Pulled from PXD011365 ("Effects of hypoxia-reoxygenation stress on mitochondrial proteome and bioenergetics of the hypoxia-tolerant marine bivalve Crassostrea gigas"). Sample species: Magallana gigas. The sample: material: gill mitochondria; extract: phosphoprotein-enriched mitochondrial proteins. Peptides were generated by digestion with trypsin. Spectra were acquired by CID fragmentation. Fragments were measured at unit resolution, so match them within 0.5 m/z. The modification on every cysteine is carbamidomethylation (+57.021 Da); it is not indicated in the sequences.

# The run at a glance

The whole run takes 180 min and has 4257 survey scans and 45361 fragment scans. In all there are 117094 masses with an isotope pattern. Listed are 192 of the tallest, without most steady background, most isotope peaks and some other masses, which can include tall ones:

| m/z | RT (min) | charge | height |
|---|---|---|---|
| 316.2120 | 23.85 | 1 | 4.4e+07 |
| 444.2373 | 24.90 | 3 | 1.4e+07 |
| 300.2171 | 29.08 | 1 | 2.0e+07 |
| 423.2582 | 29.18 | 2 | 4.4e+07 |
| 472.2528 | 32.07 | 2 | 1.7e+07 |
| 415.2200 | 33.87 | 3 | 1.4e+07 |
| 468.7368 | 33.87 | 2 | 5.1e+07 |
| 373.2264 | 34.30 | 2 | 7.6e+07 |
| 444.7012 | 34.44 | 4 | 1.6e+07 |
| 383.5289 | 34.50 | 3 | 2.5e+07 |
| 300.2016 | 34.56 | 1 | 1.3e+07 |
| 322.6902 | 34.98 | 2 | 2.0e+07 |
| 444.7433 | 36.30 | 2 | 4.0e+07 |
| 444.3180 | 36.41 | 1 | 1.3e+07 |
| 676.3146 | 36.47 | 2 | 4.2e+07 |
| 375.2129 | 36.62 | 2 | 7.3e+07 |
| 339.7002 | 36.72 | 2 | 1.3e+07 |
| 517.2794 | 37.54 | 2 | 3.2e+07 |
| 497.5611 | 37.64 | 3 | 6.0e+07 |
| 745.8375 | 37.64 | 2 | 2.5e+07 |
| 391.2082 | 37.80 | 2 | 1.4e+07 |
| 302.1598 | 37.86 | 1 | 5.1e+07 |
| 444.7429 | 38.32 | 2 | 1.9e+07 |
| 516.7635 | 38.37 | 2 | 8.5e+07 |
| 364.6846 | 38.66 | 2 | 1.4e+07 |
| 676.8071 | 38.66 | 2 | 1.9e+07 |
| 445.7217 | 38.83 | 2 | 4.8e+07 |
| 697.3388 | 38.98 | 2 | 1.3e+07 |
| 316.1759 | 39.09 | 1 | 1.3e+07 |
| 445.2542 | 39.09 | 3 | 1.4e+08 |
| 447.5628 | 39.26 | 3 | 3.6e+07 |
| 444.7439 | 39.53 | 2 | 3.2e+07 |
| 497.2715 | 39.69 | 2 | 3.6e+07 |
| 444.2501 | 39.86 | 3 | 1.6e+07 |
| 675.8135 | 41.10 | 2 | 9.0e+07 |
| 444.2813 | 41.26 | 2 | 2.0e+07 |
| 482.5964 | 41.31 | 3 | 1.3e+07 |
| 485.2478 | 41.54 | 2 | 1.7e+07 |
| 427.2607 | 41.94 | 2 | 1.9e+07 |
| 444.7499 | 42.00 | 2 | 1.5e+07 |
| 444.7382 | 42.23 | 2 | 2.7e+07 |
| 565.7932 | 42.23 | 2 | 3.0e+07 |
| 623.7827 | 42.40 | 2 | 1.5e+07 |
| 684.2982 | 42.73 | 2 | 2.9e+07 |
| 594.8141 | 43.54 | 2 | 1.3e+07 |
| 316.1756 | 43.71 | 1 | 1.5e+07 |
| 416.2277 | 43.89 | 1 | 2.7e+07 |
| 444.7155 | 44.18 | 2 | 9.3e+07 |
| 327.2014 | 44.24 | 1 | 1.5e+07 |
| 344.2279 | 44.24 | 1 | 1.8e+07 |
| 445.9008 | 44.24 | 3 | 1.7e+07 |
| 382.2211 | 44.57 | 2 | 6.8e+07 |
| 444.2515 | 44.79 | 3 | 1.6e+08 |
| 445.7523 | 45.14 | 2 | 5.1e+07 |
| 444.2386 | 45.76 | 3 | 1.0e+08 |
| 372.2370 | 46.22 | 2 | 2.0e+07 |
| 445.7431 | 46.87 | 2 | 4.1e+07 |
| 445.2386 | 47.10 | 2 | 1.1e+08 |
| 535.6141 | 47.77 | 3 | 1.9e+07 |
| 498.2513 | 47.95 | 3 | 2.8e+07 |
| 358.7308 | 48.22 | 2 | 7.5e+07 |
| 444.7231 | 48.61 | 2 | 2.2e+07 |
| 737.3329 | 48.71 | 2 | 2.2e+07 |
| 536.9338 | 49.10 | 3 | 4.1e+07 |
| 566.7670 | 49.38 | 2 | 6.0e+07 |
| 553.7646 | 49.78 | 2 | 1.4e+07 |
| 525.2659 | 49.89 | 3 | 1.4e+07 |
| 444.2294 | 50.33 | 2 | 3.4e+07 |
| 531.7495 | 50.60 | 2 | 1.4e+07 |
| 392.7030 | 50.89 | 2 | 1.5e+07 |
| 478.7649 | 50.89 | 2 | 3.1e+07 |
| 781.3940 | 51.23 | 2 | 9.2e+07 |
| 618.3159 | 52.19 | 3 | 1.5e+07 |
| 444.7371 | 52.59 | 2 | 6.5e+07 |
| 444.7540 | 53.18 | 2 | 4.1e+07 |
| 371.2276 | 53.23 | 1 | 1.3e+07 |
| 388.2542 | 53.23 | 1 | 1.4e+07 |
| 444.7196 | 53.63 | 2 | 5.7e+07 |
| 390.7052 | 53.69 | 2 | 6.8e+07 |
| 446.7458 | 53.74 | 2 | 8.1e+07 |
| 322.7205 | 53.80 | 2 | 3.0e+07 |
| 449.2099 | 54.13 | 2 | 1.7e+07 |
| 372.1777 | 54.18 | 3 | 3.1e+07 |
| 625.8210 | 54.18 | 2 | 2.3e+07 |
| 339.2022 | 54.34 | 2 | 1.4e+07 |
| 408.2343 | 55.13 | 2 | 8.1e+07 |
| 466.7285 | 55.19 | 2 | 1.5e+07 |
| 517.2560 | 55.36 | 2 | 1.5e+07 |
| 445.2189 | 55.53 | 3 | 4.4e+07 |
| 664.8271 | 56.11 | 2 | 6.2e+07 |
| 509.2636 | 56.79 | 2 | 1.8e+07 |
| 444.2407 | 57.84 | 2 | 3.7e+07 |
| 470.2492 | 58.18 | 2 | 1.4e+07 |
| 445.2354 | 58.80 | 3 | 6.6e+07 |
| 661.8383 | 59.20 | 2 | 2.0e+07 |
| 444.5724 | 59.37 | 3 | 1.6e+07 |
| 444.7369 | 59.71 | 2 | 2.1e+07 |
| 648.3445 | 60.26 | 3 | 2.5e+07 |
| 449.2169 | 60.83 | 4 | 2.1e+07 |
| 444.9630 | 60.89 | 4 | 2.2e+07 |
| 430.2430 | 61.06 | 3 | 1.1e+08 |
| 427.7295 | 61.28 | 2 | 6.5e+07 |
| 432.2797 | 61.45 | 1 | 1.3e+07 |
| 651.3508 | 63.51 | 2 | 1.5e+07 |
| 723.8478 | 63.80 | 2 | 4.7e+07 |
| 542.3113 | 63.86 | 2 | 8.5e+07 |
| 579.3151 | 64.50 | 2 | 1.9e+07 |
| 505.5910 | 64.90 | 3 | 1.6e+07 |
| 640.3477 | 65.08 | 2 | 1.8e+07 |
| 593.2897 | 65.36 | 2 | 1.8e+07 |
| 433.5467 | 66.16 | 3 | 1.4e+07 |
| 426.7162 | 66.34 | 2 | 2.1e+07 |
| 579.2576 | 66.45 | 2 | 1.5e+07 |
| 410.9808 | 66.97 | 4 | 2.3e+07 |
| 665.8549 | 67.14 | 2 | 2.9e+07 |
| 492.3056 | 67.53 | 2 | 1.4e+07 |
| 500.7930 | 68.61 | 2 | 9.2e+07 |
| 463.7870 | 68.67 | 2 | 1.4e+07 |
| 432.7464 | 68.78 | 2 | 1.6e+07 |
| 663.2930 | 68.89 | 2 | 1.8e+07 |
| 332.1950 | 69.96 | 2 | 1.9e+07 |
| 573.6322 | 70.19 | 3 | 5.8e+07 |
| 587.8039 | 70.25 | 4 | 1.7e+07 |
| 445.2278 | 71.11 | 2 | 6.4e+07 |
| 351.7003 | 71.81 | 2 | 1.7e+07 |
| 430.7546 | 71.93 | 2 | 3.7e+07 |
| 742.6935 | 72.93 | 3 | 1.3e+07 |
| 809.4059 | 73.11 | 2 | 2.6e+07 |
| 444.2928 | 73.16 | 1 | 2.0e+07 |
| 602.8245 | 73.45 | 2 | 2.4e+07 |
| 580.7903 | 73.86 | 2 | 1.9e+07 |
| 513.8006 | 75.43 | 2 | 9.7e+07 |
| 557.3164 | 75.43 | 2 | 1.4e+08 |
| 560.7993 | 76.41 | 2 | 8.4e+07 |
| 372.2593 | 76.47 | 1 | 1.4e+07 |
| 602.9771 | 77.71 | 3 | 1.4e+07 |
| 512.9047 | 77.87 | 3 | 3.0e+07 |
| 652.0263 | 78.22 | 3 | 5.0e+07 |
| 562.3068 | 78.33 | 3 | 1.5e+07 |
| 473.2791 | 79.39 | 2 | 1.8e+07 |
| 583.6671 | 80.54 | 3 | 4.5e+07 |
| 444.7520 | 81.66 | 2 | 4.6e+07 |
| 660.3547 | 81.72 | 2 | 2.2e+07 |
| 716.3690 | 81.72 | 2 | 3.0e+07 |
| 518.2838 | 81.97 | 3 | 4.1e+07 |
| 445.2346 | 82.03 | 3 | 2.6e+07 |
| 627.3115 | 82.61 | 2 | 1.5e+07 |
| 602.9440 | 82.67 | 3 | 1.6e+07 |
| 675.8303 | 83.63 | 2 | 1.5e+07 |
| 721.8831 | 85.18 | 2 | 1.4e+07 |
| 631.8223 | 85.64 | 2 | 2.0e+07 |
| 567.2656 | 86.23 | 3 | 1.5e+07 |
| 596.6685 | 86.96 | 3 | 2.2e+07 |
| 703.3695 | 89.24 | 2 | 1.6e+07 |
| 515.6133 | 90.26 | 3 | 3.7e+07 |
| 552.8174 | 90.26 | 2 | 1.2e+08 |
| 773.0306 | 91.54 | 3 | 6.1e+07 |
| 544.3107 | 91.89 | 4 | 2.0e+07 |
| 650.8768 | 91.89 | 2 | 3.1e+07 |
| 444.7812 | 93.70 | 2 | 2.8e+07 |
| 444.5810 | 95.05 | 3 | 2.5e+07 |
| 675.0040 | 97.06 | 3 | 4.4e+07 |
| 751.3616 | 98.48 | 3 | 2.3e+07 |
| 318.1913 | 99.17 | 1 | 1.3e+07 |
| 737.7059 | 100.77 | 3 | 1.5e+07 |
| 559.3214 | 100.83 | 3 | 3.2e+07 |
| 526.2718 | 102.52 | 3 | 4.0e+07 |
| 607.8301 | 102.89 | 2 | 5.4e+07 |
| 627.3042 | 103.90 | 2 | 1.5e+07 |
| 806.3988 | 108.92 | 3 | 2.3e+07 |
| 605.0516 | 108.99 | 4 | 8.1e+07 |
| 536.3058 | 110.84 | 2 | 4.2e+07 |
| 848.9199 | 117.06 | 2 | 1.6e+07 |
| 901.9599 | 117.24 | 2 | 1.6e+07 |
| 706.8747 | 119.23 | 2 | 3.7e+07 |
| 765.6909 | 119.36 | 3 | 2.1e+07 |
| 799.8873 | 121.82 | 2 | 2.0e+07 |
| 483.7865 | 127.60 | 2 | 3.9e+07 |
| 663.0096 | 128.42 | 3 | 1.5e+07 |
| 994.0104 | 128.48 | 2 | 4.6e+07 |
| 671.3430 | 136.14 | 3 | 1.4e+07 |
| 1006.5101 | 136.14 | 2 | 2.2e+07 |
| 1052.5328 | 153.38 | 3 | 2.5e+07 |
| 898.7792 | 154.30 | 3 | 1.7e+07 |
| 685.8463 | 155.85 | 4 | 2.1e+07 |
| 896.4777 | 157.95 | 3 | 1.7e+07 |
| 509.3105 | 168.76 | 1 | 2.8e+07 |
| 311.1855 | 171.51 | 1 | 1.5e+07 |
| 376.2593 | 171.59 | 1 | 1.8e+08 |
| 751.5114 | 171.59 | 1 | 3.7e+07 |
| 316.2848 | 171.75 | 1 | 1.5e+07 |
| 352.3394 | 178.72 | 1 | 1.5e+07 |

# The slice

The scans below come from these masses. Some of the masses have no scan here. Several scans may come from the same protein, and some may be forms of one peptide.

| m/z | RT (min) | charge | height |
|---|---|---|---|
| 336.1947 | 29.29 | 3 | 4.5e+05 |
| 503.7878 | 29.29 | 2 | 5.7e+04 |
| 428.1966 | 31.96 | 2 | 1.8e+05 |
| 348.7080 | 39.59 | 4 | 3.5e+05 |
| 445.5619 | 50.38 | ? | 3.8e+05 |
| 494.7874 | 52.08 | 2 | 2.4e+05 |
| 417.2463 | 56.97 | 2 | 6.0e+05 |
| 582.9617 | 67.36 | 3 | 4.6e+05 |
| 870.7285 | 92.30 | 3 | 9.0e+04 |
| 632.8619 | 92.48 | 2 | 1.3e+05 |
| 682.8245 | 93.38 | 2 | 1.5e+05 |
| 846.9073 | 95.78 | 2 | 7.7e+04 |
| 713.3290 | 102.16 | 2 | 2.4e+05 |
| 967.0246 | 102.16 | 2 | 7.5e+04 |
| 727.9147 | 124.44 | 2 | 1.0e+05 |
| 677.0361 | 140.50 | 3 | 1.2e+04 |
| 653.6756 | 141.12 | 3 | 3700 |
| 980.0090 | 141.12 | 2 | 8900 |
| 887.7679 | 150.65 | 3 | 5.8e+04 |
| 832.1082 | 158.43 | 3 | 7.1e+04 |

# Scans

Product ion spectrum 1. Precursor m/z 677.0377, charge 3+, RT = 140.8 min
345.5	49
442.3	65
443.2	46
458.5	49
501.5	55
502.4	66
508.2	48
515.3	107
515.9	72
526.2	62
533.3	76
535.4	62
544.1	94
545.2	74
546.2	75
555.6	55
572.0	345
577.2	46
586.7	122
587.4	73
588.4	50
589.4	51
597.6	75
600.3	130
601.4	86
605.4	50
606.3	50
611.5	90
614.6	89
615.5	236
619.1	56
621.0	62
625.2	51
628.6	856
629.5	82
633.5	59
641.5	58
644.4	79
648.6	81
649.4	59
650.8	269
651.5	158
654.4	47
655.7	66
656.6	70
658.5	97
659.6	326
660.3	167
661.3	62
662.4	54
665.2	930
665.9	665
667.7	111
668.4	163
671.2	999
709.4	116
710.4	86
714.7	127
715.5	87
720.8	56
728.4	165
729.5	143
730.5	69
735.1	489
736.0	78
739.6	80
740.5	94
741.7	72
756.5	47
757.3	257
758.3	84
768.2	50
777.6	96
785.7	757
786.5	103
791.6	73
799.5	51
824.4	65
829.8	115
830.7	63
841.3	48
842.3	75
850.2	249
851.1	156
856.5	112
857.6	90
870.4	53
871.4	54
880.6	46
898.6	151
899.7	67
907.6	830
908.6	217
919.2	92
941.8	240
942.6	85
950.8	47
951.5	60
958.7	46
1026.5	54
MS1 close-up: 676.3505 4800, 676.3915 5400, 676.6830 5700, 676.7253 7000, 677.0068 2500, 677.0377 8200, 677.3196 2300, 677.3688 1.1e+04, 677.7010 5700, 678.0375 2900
Proposed peptide: unidentified

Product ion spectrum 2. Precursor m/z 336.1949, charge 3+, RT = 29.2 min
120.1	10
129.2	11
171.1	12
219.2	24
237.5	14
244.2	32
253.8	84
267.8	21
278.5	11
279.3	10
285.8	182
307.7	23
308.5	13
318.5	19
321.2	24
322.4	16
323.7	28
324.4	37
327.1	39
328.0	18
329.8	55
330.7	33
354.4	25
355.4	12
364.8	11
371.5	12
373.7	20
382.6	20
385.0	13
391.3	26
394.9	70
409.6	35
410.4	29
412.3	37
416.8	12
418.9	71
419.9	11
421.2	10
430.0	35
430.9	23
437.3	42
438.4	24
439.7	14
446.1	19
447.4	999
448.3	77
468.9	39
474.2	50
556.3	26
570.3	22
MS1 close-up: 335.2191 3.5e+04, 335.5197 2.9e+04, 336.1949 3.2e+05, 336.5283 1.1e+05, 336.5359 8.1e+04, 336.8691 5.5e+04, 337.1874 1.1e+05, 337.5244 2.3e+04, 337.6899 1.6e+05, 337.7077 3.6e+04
Proposed peptide: IGEHPNVLK (99%)
Protein: Protein kinase domain-containing protein (A0A8W8MGK9, Magallana gigas)
Assigned peaks: 570.3 is y5, 285.8 is y5^2, 354.4 is y6^2, 418.9 is y7^2, 447.4 is y8^2, 437.3 is b4, 219.2 is b4^2, 267.8 is b5^2

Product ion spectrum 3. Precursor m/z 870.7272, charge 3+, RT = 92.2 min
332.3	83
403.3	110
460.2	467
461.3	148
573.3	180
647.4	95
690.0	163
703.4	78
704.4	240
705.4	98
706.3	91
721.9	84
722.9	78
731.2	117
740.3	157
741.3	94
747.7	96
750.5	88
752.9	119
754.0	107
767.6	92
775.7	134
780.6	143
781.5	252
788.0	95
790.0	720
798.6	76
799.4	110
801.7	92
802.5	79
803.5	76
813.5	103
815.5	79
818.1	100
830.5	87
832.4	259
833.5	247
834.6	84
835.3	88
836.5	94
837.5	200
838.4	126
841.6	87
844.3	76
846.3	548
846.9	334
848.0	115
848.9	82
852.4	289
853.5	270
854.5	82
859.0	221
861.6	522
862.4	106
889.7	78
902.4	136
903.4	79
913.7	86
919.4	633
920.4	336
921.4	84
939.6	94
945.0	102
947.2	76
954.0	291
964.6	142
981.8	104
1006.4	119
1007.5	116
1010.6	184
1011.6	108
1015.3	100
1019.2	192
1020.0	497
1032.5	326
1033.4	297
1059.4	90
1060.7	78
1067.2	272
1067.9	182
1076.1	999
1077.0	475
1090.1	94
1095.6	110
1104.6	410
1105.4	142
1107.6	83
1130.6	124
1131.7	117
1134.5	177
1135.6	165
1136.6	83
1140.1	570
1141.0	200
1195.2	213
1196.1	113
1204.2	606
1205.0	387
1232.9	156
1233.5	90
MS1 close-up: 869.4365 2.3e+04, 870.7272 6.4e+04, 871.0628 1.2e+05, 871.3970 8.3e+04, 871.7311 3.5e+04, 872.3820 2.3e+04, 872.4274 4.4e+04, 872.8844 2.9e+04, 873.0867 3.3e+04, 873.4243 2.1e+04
Proposed peptide: LEQHCAYSGGSCEVISQMIGAQGK (99%)
Protein: Cytosolic purine 5'-nucleotidase (CGI_10027233, K1RPJ3, Magallana gigas)
Assigned peaks: 332.3 is y3, 403.3 is y4, 460.2 is y5, 573.3 is y6, 704.4 is y7, 832.4 is y8, 919.4 is y9, 1032.5 is y10, 740.3 is b13^2, 846.3 is b15^2, 889.7 is b16^2, 954.0 is b17^2, 1076.1 is b19^2, 1104.6 is b20^2, 1140.1 is b21^2, 1204.2 is b22^2, 790.0 is b14^2 or y22^3, 902.4 is b7 or y9-NH3, 461.3 is y5 isotope, 705.4 is y7 isotope, 920.4 is y9 isotope

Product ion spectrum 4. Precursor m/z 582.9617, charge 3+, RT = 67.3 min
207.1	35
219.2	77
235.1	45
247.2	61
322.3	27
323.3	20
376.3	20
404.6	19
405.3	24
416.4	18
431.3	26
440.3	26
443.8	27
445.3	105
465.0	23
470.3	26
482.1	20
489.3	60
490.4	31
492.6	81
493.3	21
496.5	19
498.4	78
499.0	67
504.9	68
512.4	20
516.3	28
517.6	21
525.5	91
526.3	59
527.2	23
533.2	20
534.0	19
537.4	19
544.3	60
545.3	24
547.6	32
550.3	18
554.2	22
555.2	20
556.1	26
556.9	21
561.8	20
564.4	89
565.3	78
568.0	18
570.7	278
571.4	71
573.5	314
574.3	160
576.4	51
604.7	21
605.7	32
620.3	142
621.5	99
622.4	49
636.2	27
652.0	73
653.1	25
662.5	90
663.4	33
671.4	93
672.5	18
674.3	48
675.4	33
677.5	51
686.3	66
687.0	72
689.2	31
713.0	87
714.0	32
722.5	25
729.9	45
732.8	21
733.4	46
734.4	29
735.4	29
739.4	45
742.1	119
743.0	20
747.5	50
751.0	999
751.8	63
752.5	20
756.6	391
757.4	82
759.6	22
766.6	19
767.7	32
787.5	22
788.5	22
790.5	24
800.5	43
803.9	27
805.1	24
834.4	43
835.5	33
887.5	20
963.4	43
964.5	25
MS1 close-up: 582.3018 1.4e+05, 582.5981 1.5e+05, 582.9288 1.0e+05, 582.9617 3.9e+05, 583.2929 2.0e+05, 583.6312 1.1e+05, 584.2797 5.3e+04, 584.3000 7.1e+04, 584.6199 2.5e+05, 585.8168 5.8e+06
Proposed peptide: FVEEMKPVLNDPSNK (99%)
Protein: RNA helicase (CGI_10006003, K1P9J0, Magallana gigas)
Assigned peaks: 445.3 is y4, 674.3 is y6, 787.5 is y7, 492.6 is y9^2, 751.0 is y13^2, 247.2 is b2, 376.3 is b3, 636.2 is b5, 742.1 is y13-H2O^2, 219.2 is a2

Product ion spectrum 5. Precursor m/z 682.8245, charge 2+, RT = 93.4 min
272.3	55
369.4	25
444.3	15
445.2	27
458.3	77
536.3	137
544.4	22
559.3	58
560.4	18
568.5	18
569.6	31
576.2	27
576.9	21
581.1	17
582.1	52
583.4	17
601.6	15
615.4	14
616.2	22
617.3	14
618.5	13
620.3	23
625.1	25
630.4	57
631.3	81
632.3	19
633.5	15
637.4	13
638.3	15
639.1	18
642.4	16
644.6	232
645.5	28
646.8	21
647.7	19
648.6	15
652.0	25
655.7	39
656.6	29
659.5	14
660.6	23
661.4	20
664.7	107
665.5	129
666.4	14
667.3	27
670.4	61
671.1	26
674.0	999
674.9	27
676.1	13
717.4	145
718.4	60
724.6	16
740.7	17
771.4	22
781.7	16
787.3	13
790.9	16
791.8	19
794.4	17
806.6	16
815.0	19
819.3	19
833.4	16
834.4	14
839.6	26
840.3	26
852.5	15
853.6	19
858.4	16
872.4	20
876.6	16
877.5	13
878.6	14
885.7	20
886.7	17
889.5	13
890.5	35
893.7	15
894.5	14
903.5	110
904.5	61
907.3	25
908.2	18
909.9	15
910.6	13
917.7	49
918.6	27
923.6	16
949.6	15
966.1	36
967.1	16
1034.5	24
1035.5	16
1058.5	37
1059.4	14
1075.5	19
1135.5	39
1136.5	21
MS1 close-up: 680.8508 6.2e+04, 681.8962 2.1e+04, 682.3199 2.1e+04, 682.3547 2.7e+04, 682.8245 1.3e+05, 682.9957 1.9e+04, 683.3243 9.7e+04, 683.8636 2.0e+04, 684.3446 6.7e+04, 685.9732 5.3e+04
Proposed peptide: QTTMWSATWPR (99%)
Protein: RNA helicase (CGI_10006003, K1P9J0, Magallana gigas)
Assigned peaks: 272.3 is y2, 458.3 is y3, 559.3 is y4, 717.4 is y6, 903.5 is y7, 1034.5 is y8, 1135.5 is y9, 907.3 is b8, 445.2 is b4-NH3, 631.3 is b5-NH3, 620.3 is a5, 674.0 is precursor-H2O^2, 560.4 is y4 isotope, 632.3 is b5-NH3 isotope, 904.5 is y7 isotope, 908.2 is b8 isotope, 1035.5 is y8 isotope, 1136.5 is y9 isotope

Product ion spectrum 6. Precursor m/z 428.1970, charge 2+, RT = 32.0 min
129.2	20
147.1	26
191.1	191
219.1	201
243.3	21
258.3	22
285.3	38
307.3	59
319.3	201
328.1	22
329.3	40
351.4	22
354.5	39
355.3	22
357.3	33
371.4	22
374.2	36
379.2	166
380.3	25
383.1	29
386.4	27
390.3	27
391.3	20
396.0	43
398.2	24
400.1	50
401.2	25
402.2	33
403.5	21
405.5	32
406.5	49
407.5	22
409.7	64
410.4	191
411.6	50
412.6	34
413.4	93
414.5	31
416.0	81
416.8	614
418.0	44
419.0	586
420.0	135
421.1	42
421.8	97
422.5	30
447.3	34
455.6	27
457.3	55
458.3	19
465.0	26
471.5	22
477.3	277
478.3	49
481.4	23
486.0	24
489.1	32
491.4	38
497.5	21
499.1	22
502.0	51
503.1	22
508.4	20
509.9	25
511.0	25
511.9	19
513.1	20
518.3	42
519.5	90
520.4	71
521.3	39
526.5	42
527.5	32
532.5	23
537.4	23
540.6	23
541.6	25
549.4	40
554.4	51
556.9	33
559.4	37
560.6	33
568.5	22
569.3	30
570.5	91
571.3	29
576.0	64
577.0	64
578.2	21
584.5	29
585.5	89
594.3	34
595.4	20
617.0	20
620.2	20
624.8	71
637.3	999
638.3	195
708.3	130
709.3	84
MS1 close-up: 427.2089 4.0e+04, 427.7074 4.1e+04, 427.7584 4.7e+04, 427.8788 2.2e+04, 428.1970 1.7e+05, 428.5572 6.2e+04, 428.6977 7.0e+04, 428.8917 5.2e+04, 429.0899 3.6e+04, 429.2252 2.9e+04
Proposed peptide: FACGICK (99%)
Protein: Protein kinase domain-containing protein (A0A8W8MGK9, Magallana gigas)
Assigned peaks: 147.1 is y1, 307.3 is y2, 477.3 is y4, 637.3 is y5, 319.3 is y5^2, 708.3 is y6, 219.1 is b2, 379.2 is b3, 549.4 is b5, 709.3 is b6, 129.2 is y1-H2O, 191.1 is a2, 419.0 is precursor-H2O^2, 380.3 is b3 isotope, 478.3 is y4 isotope, 638.3 is y5 isotope

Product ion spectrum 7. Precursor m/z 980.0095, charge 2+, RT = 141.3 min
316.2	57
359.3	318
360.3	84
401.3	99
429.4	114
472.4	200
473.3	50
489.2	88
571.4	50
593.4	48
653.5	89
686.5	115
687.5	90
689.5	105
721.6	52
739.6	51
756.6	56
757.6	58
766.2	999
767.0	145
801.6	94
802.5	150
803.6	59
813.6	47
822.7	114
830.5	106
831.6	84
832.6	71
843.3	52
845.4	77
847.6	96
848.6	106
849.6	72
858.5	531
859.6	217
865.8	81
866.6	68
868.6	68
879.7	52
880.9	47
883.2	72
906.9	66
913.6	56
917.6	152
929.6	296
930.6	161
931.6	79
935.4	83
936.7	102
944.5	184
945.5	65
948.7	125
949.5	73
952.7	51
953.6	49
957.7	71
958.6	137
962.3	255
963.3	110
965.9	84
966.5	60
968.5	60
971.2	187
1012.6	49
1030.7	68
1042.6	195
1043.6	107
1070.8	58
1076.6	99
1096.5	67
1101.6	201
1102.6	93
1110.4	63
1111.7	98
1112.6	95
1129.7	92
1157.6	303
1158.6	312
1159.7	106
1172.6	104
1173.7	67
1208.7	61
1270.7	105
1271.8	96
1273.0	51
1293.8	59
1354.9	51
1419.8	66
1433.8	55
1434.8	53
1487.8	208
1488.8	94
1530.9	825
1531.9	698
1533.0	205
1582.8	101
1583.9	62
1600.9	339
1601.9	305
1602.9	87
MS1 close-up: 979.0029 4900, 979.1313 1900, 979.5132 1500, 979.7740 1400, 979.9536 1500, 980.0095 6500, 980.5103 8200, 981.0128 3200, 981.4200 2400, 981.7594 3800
Proposed peptide: ISDIPYLDLAGDDVLPSR (99%)
Protein: Poly(A)-specific ribonuclease PARN (A0A8W8IFX2, Magallana gigas)
Assigned peaks: 359.3 is y3, 472.4 is y4, 571.4 is y5, 686.5 is y6, 801.6 is y7, 858.5 is y8, 929.6 is y9, 1042.6 is y10, 1157.6 is y11, 1270.7 is y12, 1433.8 is y13, 1530.9 is y14, 766.2 is y14^2, 822.7 is y15^2, 316.2 is b3, 429.4 is b4, 689.5 is b6, 802.5 is b7, 917.6 is b8, 1030.7 is b9, 1101.6 is b10, 1158.6 is b11, 1487.8 is b14, 1600.9 is b15, 1012.6 is b9-H2O, 1582.8 is b15-H2O, 401.3 is a4, 971.2 is precursor-H2O^2, 360.3 is y3 isotope, 473.3 is y4 isotope, 803.6 is b7 isotope, 859.6 is y8 isotope, 930.6 is y9 isotope, 1043.6 is y10 isotope, 1102.6 is b10 isotope, 1159.7 is b11 isotope, 1271.8 is y12 isotope, 1434.8 is y13 isotope, 1488.8 is b14 isotope, 1531.9 is y14 isotope, 1583.9 is b15-H2O isotope, 1601.9 is b15 isotope

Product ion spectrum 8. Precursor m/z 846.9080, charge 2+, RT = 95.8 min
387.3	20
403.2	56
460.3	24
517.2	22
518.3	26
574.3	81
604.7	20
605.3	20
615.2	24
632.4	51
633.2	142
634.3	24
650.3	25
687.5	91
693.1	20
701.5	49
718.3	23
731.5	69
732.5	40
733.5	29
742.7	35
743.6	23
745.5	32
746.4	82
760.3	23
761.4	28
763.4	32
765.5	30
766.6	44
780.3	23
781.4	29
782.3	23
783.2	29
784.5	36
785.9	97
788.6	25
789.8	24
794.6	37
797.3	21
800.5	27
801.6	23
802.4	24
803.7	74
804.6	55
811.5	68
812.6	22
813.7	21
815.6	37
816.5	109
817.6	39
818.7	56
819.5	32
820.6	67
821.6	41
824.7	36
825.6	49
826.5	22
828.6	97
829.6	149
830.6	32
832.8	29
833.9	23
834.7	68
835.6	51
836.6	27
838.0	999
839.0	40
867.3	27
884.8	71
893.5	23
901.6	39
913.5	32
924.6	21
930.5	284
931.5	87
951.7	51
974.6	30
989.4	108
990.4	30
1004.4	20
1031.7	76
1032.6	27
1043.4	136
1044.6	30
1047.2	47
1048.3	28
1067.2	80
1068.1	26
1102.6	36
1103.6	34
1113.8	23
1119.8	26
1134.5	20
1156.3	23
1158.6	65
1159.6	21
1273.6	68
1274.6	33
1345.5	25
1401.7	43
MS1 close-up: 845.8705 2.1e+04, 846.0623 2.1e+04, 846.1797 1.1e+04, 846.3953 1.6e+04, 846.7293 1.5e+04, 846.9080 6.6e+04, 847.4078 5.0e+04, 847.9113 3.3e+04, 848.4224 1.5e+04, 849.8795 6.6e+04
Proposed peptide: QYQDDINELNEIAK (99%)
Protein: FGFR1 oncogene partner 2-like protein (CGI_10019688, K1QUQ3, Magallana gigas)
Assigned peaks: 460.3 is y4, 574.3 is y5, 687.5 is y6, 816.5 is y7, 930.5 is y8, 1043.4 is y9, 1158.6 is y10, 1273.6 is y11, 1401.7 is y12, 650.3 is b5, 763.4 is b6, 913.5 is y8-NH3, 403.2 is b3-NH3, 517.2 is b4-H2O, 633.2 is b5-NH3, 746.4 is b6-NH3, 989.4 is b8-NH3, 1345.5 is b11-NH3, 838.0 is precursor-H2O^2, 634.3 is b5-NH3 isotope, 817.6 is y7 isotope, 931.5 is y8 isotope, 990.4 is b8-NH3 isotope, 1044.6 is y9 isotope, 1159.6 is y10 isotope, 1274.6 is y11 isotope

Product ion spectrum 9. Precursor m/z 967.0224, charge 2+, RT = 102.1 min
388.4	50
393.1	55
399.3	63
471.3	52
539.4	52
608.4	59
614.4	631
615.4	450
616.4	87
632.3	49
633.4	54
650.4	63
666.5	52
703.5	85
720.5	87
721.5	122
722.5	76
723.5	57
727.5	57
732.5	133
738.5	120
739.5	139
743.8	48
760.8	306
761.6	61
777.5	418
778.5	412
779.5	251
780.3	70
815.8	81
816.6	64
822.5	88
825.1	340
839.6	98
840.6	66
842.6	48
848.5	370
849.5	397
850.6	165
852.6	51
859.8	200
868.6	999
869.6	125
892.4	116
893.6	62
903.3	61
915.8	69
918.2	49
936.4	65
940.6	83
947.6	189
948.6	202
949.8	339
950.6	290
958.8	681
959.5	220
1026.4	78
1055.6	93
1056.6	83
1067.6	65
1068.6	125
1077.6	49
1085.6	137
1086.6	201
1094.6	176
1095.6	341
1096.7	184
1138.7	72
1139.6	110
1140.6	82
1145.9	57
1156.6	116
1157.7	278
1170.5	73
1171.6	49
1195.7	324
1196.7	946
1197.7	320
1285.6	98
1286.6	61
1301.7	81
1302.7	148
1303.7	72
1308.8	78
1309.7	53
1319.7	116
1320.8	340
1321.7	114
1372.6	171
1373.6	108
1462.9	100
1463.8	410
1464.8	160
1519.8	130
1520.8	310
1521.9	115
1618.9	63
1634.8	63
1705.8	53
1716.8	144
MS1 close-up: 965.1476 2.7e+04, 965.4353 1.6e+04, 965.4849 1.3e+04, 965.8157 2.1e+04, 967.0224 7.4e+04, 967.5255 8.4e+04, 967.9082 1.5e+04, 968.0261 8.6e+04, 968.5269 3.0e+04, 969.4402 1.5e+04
Proposed peptide: VVSQGPGLTFVAYPEAVAK (99%)
Protein: Transporter (A0A8W8KWB0, Magallana gigas)
Assigned peaks: 388.4 is y4, 614.4 is y6, 777.5 is y7, 848.5 is y8, 947.6 is y9, 1094.6 is y10, 1195.7 is y11, 1308.8 is y12, 1462.9 is y14, 1519.8 is y15, 760.8 is y15^2, 471.3 is b5, 738.5 is b8, 839.6 is b9, 1085.6 is b11, 1156.6 is b12, 1319.7 is b13, 1077.6 is y10-NH3, 608.4 is b7-NH3, 720.5 is b8-H2O, 721.5 is b8-NH3, 822.5 is b9-NH3, 1067.6 is b11-H2O, 1068.6 is b11-NH3, 1138.7 is b12-H2O, 1139.6 is b12-NH3, 1301.7 is b13-H2O, 1302.7 is b13-NH3, 840.6 is b9 isotope, 1140.6 is b12-NH3 isotope, 1303.7 is b13-NH3 isotope, 1309.7 is y12 isotope

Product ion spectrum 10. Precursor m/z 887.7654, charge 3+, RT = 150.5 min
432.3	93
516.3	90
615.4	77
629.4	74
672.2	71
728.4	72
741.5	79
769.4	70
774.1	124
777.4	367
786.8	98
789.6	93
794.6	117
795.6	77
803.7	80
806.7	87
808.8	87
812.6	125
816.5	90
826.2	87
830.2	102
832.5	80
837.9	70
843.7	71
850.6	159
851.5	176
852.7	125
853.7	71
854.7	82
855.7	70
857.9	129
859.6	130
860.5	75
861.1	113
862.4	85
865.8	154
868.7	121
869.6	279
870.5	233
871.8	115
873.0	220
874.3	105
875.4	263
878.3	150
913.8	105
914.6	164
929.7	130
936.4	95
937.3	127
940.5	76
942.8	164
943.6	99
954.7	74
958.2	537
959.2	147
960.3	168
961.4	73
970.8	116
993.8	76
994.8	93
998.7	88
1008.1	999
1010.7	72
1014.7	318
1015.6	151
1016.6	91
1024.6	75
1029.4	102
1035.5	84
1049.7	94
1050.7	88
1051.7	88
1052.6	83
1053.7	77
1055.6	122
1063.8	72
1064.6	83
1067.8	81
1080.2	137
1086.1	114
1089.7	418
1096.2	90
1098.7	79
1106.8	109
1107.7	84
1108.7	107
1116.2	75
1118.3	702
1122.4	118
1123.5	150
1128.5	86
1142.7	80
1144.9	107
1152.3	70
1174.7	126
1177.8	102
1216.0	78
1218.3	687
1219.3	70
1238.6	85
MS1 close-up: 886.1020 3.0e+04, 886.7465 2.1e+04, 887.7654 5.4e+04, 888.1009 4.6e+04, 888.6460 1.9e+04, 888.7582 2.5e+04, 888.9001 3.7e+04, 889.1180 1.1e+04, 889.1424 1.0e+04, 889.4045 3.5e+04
Proposed peptide: LISIGYPTDIKEFEYDPTFPCR (99%)
Protein: Cytosolic purine 5'-nucleotidase (CGI_10027233, K1RPJ3, Magallana gigas)
Assigned peaks: 432.3 is y3, 777.4 is y6, 851.5 is y13^2, 1008.1 is y16^2, 1089.7 is y17^2, 1118.3 is y18^2, 1174.7 is y19^2, 1218.3 is y20^2, 629.4 is b6-H2O, 1055.6 is y8 or b10-H2O

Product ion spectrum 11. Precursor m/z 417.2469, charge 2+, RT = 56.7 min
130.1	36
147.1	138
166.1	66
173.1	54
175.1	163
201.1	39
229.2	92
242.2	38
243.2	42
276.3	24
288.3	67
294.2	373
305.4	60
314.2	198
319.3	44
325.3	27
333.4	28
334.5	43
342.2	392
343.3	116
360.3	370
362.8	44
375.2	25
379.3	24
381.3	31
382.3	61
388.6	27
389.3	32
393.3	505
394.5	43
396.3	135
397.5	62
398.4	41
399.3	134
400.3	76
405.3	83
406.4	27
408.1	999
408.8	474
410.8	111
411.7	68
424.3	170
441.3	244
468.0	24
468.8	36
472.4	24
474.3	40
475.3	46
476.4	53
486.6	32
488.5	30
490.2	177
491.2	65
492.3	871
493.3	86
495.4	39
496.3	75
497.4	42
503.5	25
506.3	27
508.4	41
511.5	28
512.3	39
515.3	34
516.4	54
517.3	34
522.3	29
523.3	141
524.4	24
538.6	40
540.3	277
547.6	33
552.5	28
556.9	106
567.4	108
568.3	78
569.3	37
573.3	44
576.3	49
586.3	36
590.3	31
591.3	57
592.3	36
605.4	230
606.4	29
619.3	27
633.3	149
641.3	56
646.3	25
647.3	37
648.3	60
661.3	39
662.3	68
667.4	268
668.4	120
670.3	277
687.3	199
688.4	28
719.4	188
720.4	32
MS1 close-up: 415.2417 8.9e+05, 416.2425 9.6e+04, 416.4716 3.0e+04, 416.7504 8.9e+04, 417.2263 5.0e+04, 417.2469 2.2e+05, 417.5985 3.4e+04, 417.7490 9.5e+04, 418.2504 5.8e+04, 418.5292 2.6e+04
Proposed peptide: GGNLVVFK (99%)
Protein: Uncharacterized protein (CGI_10019485, K1QHE4, Magallana gigas)
Assigned peaks: 147.1 is y1, 294.2 is y2, 393.3 is y3, 492.3 is y4, 605.4 is y5, 719.4 is y6, 360.3 is y6^2, 229.2 is b3, 342.2 is b4, 441.3 is b5, 540.3 is b6, 687.3 is b7, 130.1 is y1-NH3, 475.3 is y4-NH3, 424.3 is b5-NH3, 522.3 is b6-H2O, 523.3 is b6-NH3, 670.3 is b7-NH3, 201.1 is a3, 408.1 is precursor-H2O^2, 493.3 is y4 isotope, 524.4 is b6-NH3 isotope, 606.4 is y5 isotope, 688.4 is b7 isotope, 720.4 is y6 isotope

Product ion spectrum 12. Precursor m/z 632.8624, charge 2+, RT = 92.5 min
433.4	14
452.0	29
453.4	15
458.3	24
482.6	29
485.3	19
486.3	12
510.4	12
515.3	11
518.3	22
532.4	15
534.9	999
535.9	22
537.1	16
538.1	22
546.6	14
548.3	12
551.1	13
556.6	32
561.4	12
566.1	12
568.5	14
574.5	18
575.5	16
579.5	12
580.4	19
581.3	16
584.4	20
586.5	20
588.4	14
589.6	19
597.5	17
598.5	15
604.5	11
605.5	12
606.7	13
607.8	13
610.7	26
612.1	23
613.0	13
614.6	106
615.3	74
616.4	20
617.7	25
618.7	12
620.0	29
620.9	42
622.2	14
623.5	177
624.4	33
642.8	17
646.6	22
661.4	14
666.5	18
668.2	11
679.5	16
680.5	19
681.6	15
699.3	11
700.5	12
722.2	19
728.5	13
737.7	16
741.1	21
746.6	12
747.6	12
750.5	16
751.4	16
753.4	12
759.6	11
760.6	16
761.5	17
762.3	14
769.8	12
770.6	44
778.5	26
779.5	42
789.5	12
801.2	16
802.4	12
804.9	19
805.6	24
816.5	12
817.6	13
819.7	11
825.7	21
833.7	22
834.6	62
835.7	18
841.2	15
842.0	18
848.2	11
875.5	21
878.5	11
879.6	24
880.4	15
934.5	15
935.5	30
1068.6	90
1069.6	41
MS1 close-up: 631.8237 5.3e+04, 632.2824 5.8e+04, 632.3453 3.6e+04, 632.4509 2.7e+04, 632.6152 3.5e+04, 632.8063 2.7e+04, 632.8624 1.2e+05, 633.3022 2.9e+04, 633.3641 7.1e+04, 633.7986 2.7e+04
Proposed peptide: no confident match

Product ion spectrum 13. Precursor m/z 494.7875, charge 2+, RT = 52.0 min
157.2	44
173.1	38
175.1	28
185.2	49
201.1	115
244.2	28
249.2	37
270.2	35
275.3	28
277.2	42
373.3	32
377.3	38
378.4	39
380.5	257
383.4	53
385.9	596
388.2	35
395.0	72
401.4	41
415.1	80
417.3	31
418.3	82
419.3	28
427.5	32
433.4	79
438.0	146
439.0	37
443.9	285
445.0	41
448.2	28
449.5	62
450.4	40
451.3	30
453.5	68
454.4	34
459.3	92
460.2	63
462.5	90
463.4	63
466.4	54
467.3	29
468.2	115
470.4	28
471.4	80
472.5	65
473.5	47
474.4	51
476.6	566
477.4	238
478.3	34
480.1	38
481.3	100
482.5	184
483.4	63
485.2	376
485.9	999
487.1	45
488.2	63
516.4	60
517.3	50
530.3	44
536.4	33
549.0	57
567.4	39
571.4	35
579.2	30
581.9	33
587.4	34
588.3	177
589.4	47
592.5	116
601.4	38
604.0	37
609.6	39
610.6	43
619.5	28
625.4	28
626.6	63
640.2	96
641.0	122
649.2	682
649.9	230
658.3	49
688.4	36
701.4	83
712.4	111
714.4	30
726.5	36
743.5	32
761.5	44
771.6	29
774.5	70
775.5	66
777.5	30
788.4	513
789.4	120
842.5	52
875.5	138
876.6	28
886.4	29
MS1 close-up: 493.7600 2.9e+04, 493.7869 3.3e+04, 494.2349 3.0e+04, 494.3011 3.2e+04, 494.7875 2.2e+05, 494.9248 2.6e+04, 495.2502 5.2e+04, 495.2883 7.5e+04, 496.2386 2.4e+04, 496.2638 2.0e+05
Proposed peptide: ISSLEALQK (95%)
Protein: CST complex subunit CTC1 (CGI_10012296, K1PU15, Magallana gigas)
Assigned peaks: 388.2 is y3, 459.3 is y4, 588.3 is y5, 701.4 is y6, 788.4 is y7, 875.5 is y8, 201.1 is b2, 530.3 is b5, 601.4 is b6, 714.4 is b7, 842.5 is b8, 385.9 is y7-H2O^2, 270.2 is b3-H2O, 173.1 is a2, 485.9 is precursor-H2O^2, 589.4 is y5 isotope, 789.4 is y7 isotope, 876.6 is y8 isotope

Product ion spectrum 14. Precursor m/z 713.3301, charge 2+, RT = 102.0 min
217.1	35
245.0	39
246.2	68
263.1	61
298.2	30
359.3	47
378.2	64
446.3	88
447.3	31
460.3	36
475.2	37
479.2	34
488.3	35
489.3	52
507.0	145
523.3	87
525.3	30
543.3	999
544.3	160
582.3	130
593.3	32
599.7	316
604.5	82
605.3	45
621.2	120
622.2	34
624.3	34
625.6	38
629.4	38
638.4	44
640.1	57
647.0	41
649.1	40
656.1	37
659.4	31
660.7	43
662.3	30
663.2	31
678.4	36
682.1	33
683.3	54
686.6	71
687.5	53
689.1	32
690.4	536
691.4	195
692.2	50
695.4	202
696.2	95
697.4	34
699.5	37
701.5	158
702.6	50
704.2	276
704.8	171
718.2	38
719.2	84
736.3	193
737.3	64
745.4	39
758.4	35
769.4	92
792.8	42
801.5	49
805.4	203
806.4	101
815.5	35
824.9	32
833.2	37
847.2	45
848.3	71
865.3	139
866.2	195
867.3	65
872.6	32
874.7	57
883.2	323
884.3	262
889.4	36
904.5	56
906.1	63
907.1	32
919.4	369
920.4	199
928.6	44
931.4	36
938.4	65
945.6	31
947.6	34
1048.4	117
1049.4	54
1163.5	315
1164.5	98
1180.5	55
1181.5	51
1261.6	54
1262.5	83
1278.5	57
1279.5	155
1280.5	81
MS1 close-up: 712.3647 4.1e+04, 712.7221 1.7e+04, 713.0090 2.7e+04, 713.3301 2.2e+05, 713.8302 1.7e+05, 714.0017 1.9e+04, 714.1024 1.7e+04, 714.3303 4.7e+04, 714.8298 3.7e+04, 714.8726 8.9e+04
Proposed peptide: FDDENDFPSLVK (99%)
Protein: HABP4_PAI-RBP1 domain-containing protein (CGI_10028871, K1RAY9, Magallana gigas)
Assigned peaks: 246.2 is y2, 359.3 is y3, 446.3 is y4, 543.3 is y5, 690.4 is y6, 805.4 is y7, 919.4 is y8, 1048.4 is y9, 1163.5 is y10, 582.3 is y10^2, 1278.5 is y11, 263.1 is b2, 507.0 is b4, 621.2 is b5, 736.3 is b6, 883.2 is b7, 1180.5 is b10, 1279.5 is b11, 525.3 is y5-H2O, 245.0 is b2-H2O, 718.2 is b6-H2O, 719.2 is b6-NH3, 865.3 is b7-H2O, 866.2 is b7-NH3, 1262.5 is b11-NH3, 479.2 is a4, 704.2 is precursor-H2O^2, 447.3 is y4 isotope, 544.3 is y5 isotope, 622.2 is b5 isotope, 691.4 is y6 isotope, 737.3 is b6 isotope, 806.4 is y7 isotope, 867.3 is b7-NH3 isotope, 920.4 is y8 isotope, 1164.5 is y10 isotope, 1181.5 is b10 isotope, 1280.5 is b11 isotope

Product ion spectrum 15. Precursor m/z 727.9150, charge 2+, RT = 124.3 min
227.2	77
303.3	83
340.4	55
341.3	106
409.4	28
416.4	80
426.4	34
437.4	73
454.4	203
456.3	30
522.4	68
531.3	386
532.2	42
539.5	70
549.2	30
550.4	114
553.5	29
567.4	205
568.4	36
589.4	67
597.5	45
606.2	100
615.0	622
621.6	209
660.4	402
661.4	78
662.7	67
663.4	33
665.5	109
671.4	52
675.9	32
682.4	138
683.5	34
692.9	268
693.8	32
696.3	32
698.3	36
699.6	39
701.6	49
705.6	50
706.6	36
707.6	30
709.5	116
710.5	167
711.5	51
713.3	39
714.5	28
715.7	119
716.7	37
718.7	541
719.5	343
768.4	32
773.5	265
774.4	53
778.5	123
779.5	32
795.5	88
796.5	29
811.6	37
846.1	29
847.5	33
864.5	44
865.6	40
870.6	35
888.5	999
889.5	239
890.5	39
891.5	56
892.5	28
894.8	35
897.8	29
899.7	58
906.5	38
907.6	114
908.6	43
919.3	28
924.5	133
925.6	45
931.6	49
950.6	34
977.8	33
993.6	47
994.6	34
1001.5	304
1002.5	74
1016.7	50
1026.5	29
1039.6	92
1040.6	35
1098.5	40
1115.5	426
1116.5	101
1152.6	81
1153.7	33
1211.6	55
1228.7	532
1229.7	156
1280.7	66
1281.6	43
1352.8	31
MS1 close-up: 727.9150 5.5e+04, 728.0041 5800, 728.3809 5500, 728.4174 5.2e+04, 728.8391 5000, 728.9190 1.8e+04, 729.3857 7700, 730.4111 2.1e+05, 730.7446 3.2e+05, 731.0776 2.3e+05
Proposed peptide: IILNLDLEDIQR (99%)
Protein: F-box domain-containing protein (A0A8W8IZD7, Magallana gigas)
Assigned peaks: 303.3 is y2, 416.4 is y3, 531.3 is y4, 660.4 is y5, 773.5 is y6, 888.5 is y7, 1001.5 is y8, 1115.5 is y9, 1228.7 is y10, 615.0 is y10^2, 227.2 is b2, 340.4 is b3, 454.4 is b4, 567.4 is b5, 682.4 is b6, 795.5 is b7, 924.5 is b8, 1039.6 is b9, 1152.6 is b10, 1280.7 is b11, 1098.5 is y9-NH3, 437.4 is b4-NH3, 550.4 is b5-NH3, 665.5 is b6-NH3, 778.5 is b7-NH3, 906.5 is b8-H2O, 907.6 is b8-NH3, 426.4 is a4, 539.5 is a5, 718.7 is precursor-H2O^2, 532.2 is y4 isotope, 568.4 is b5 isotope, 661.4 is y5 isotope, 683.5 is b6 isotope, 774.4 is y6 isotope, 779.5 is b7-NH3 isotope, 796.5 is b7 isotope, 889.5 is y7 isotope, 908.6 is b8-NH3 isotope, 925.6 is b8 isotope, 1002.5 is y8 isotope, 1040.6 is b9 isotope, 1116.5 is y9 isotope, 1153.7 is b10 isotope, 1229.7 is y10 isotope, 1281.6 is b11 isotope

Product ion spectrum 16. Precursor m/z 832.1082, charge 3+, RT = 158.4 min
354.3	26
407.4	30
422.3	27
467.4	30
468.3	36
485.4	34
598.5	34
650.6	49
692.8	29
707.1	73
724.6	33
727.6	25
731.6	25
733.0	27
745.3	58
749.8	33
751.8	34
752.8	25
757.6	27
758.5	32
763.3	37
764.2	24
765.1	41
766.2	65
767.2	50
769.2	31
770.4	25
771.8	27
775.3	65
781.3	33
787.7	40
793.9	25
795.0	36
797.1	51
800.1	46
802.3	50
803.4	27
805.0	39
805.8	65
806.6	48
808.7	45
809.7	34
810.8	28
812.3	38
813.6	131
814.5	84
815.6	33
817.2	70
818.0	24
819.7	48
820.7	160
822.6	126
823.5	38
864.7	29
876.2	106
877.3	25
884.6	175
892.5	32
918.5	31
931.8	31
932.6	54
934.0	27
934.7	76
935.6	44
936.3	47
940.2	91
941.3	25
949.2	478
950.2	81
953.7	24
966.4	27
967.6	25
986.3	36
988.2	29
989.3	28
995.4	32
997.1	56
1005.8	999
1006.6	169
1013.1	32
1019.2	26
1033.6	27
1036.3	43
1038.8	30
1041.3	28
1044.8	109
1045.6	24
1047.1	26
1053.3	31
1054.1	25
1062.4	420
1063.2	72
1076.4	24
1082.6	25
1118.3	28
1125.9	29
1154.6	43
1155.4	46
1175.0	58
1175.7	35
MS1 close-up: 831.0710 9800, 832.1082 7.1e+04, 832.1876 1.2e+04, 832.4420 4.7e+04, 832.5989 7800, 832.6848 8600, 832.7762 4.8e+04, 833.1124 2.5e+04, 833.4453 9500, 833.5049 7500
Proposed peptide: ADGQILEQNIIHEVQNWVFLK (99%)
Protein: Protein kinase domain-containing protein (A0A8W8MGK9, Magallana gigas)
Assigned peaks: 1033.6 is y8, 820.7 is y13^2, 884.6 is y14^2, 949.2 is y15^2, 1005.8 is y16^2, 1062.4 is y17^2, 1082.6 is b10, 1044.8 is b18^2, 940.2 is y15-H2O^2

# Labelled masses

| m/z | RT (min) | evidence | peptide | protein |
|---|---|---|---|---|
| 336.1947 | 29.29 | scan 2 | IGEHPNVLK | Protein kinase domain-containing protein (A0A8W8MGK9) |
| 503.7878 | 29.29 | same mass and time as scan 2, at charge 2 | IGEHPNVLK | Protein kinase domain-containing protein (A0A8W8MGK9) |
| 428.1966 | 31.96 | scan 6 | FACGICK | Protein kinase domain-containing protein (A0A8W8MGK9) |
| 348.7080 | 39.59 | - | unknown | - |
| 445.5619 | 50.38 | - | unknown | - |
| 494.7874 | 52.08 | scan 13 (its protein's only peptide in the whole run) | ISSLEALQK | CST complex subunit CTC1 (K1PU15) (rests on one peptide) |
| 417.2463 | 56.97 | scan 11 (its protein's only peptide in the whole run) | GGNLVVFK | Uncharacterized protein (K1QHE4) (rests on one peptide) |
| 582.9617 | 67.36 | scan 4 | FVEEMKPVLNDPSNK | RNA helicase (K1P9J0) |
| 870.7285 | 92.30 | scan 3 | LEQHCAYSGGSCEVISQMIGAQGK | Cytosolic purine 5'-nucleotidase (K1RPJ3) |
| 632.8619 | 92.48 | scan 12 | unknown | - |
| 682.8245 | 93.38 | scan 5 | QTTMWSATWPR | RNA helicase (K1P9J0) |
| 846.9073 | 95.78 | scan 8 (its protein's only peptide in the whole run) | QYQDDINELNEIAK | FGFR1 oncogene partner 2-like protein (K1QUQ3) (rests on one peptide) |
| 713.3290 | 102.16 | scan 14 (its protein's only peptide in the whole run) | FDDENDFPSLVK | HABP4_PAI-RBP1 domain-containing protein (K1RAY9) (rests on one peptide) |
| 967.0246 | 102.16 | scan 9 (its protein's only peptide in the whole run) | VVSQGPGLTFVAYPEAVAK | Transporter (A0A8W8KWB0) (rests on one peptide) |
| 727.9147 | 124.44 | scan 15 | IILNLDLEDIQR | F-box domain-containing protein (A0A8W8IZD7) |
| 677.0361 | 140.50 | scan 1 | unknown | - |
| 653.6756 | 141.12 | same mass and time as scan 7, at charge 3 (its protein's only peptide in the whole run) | ISDIPYLDLAGDDVLPSR | Poly(A)-specific ribonuclease PARN (A0A8W8IFX2) (rests on one peptide) |
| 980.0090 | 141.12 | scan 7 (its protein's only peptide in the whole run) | ISDIPYLDLAGDDVLPSR | Poly(A)-specific ribonuclease PARN (A0A8W8IFX2) (rests on one peptide) |
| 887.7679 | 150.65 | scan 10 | LISIGYPTDIKEFEYDPTFPCR | Cytosolic purine 5'-nucleotidase (K1RPJ3) |
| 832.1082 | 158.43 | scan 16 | ADGQILEQNIIHEVQNWVFLK | Protein kinase domain-containing protein (A0A8W8MGK9) |

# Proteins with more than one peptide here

- Scans 2, 6 and 16: 3 peptides of Protein kinase domain-containing protein (A0A8W8MGK9, Magallana gigas). These scans cover residues 619-639, 840-848 and 894-900 of its 1068 residues.
- Scans 3 and 10: 2 peptides of Cytosolic purine 5'-nucleotidase (CGI_10027233, K1RPJ3, Magallana gigas). These scans cover residues 84-105 and 332-355 of its 564 residues.
- Scans 4 and 5: 2 peptides of RNA helicase (CGI_10006003, K1P9J0, Magallana gigas). These scans cover residues 1002-1012 and 1058-1072 of its 1236 residues.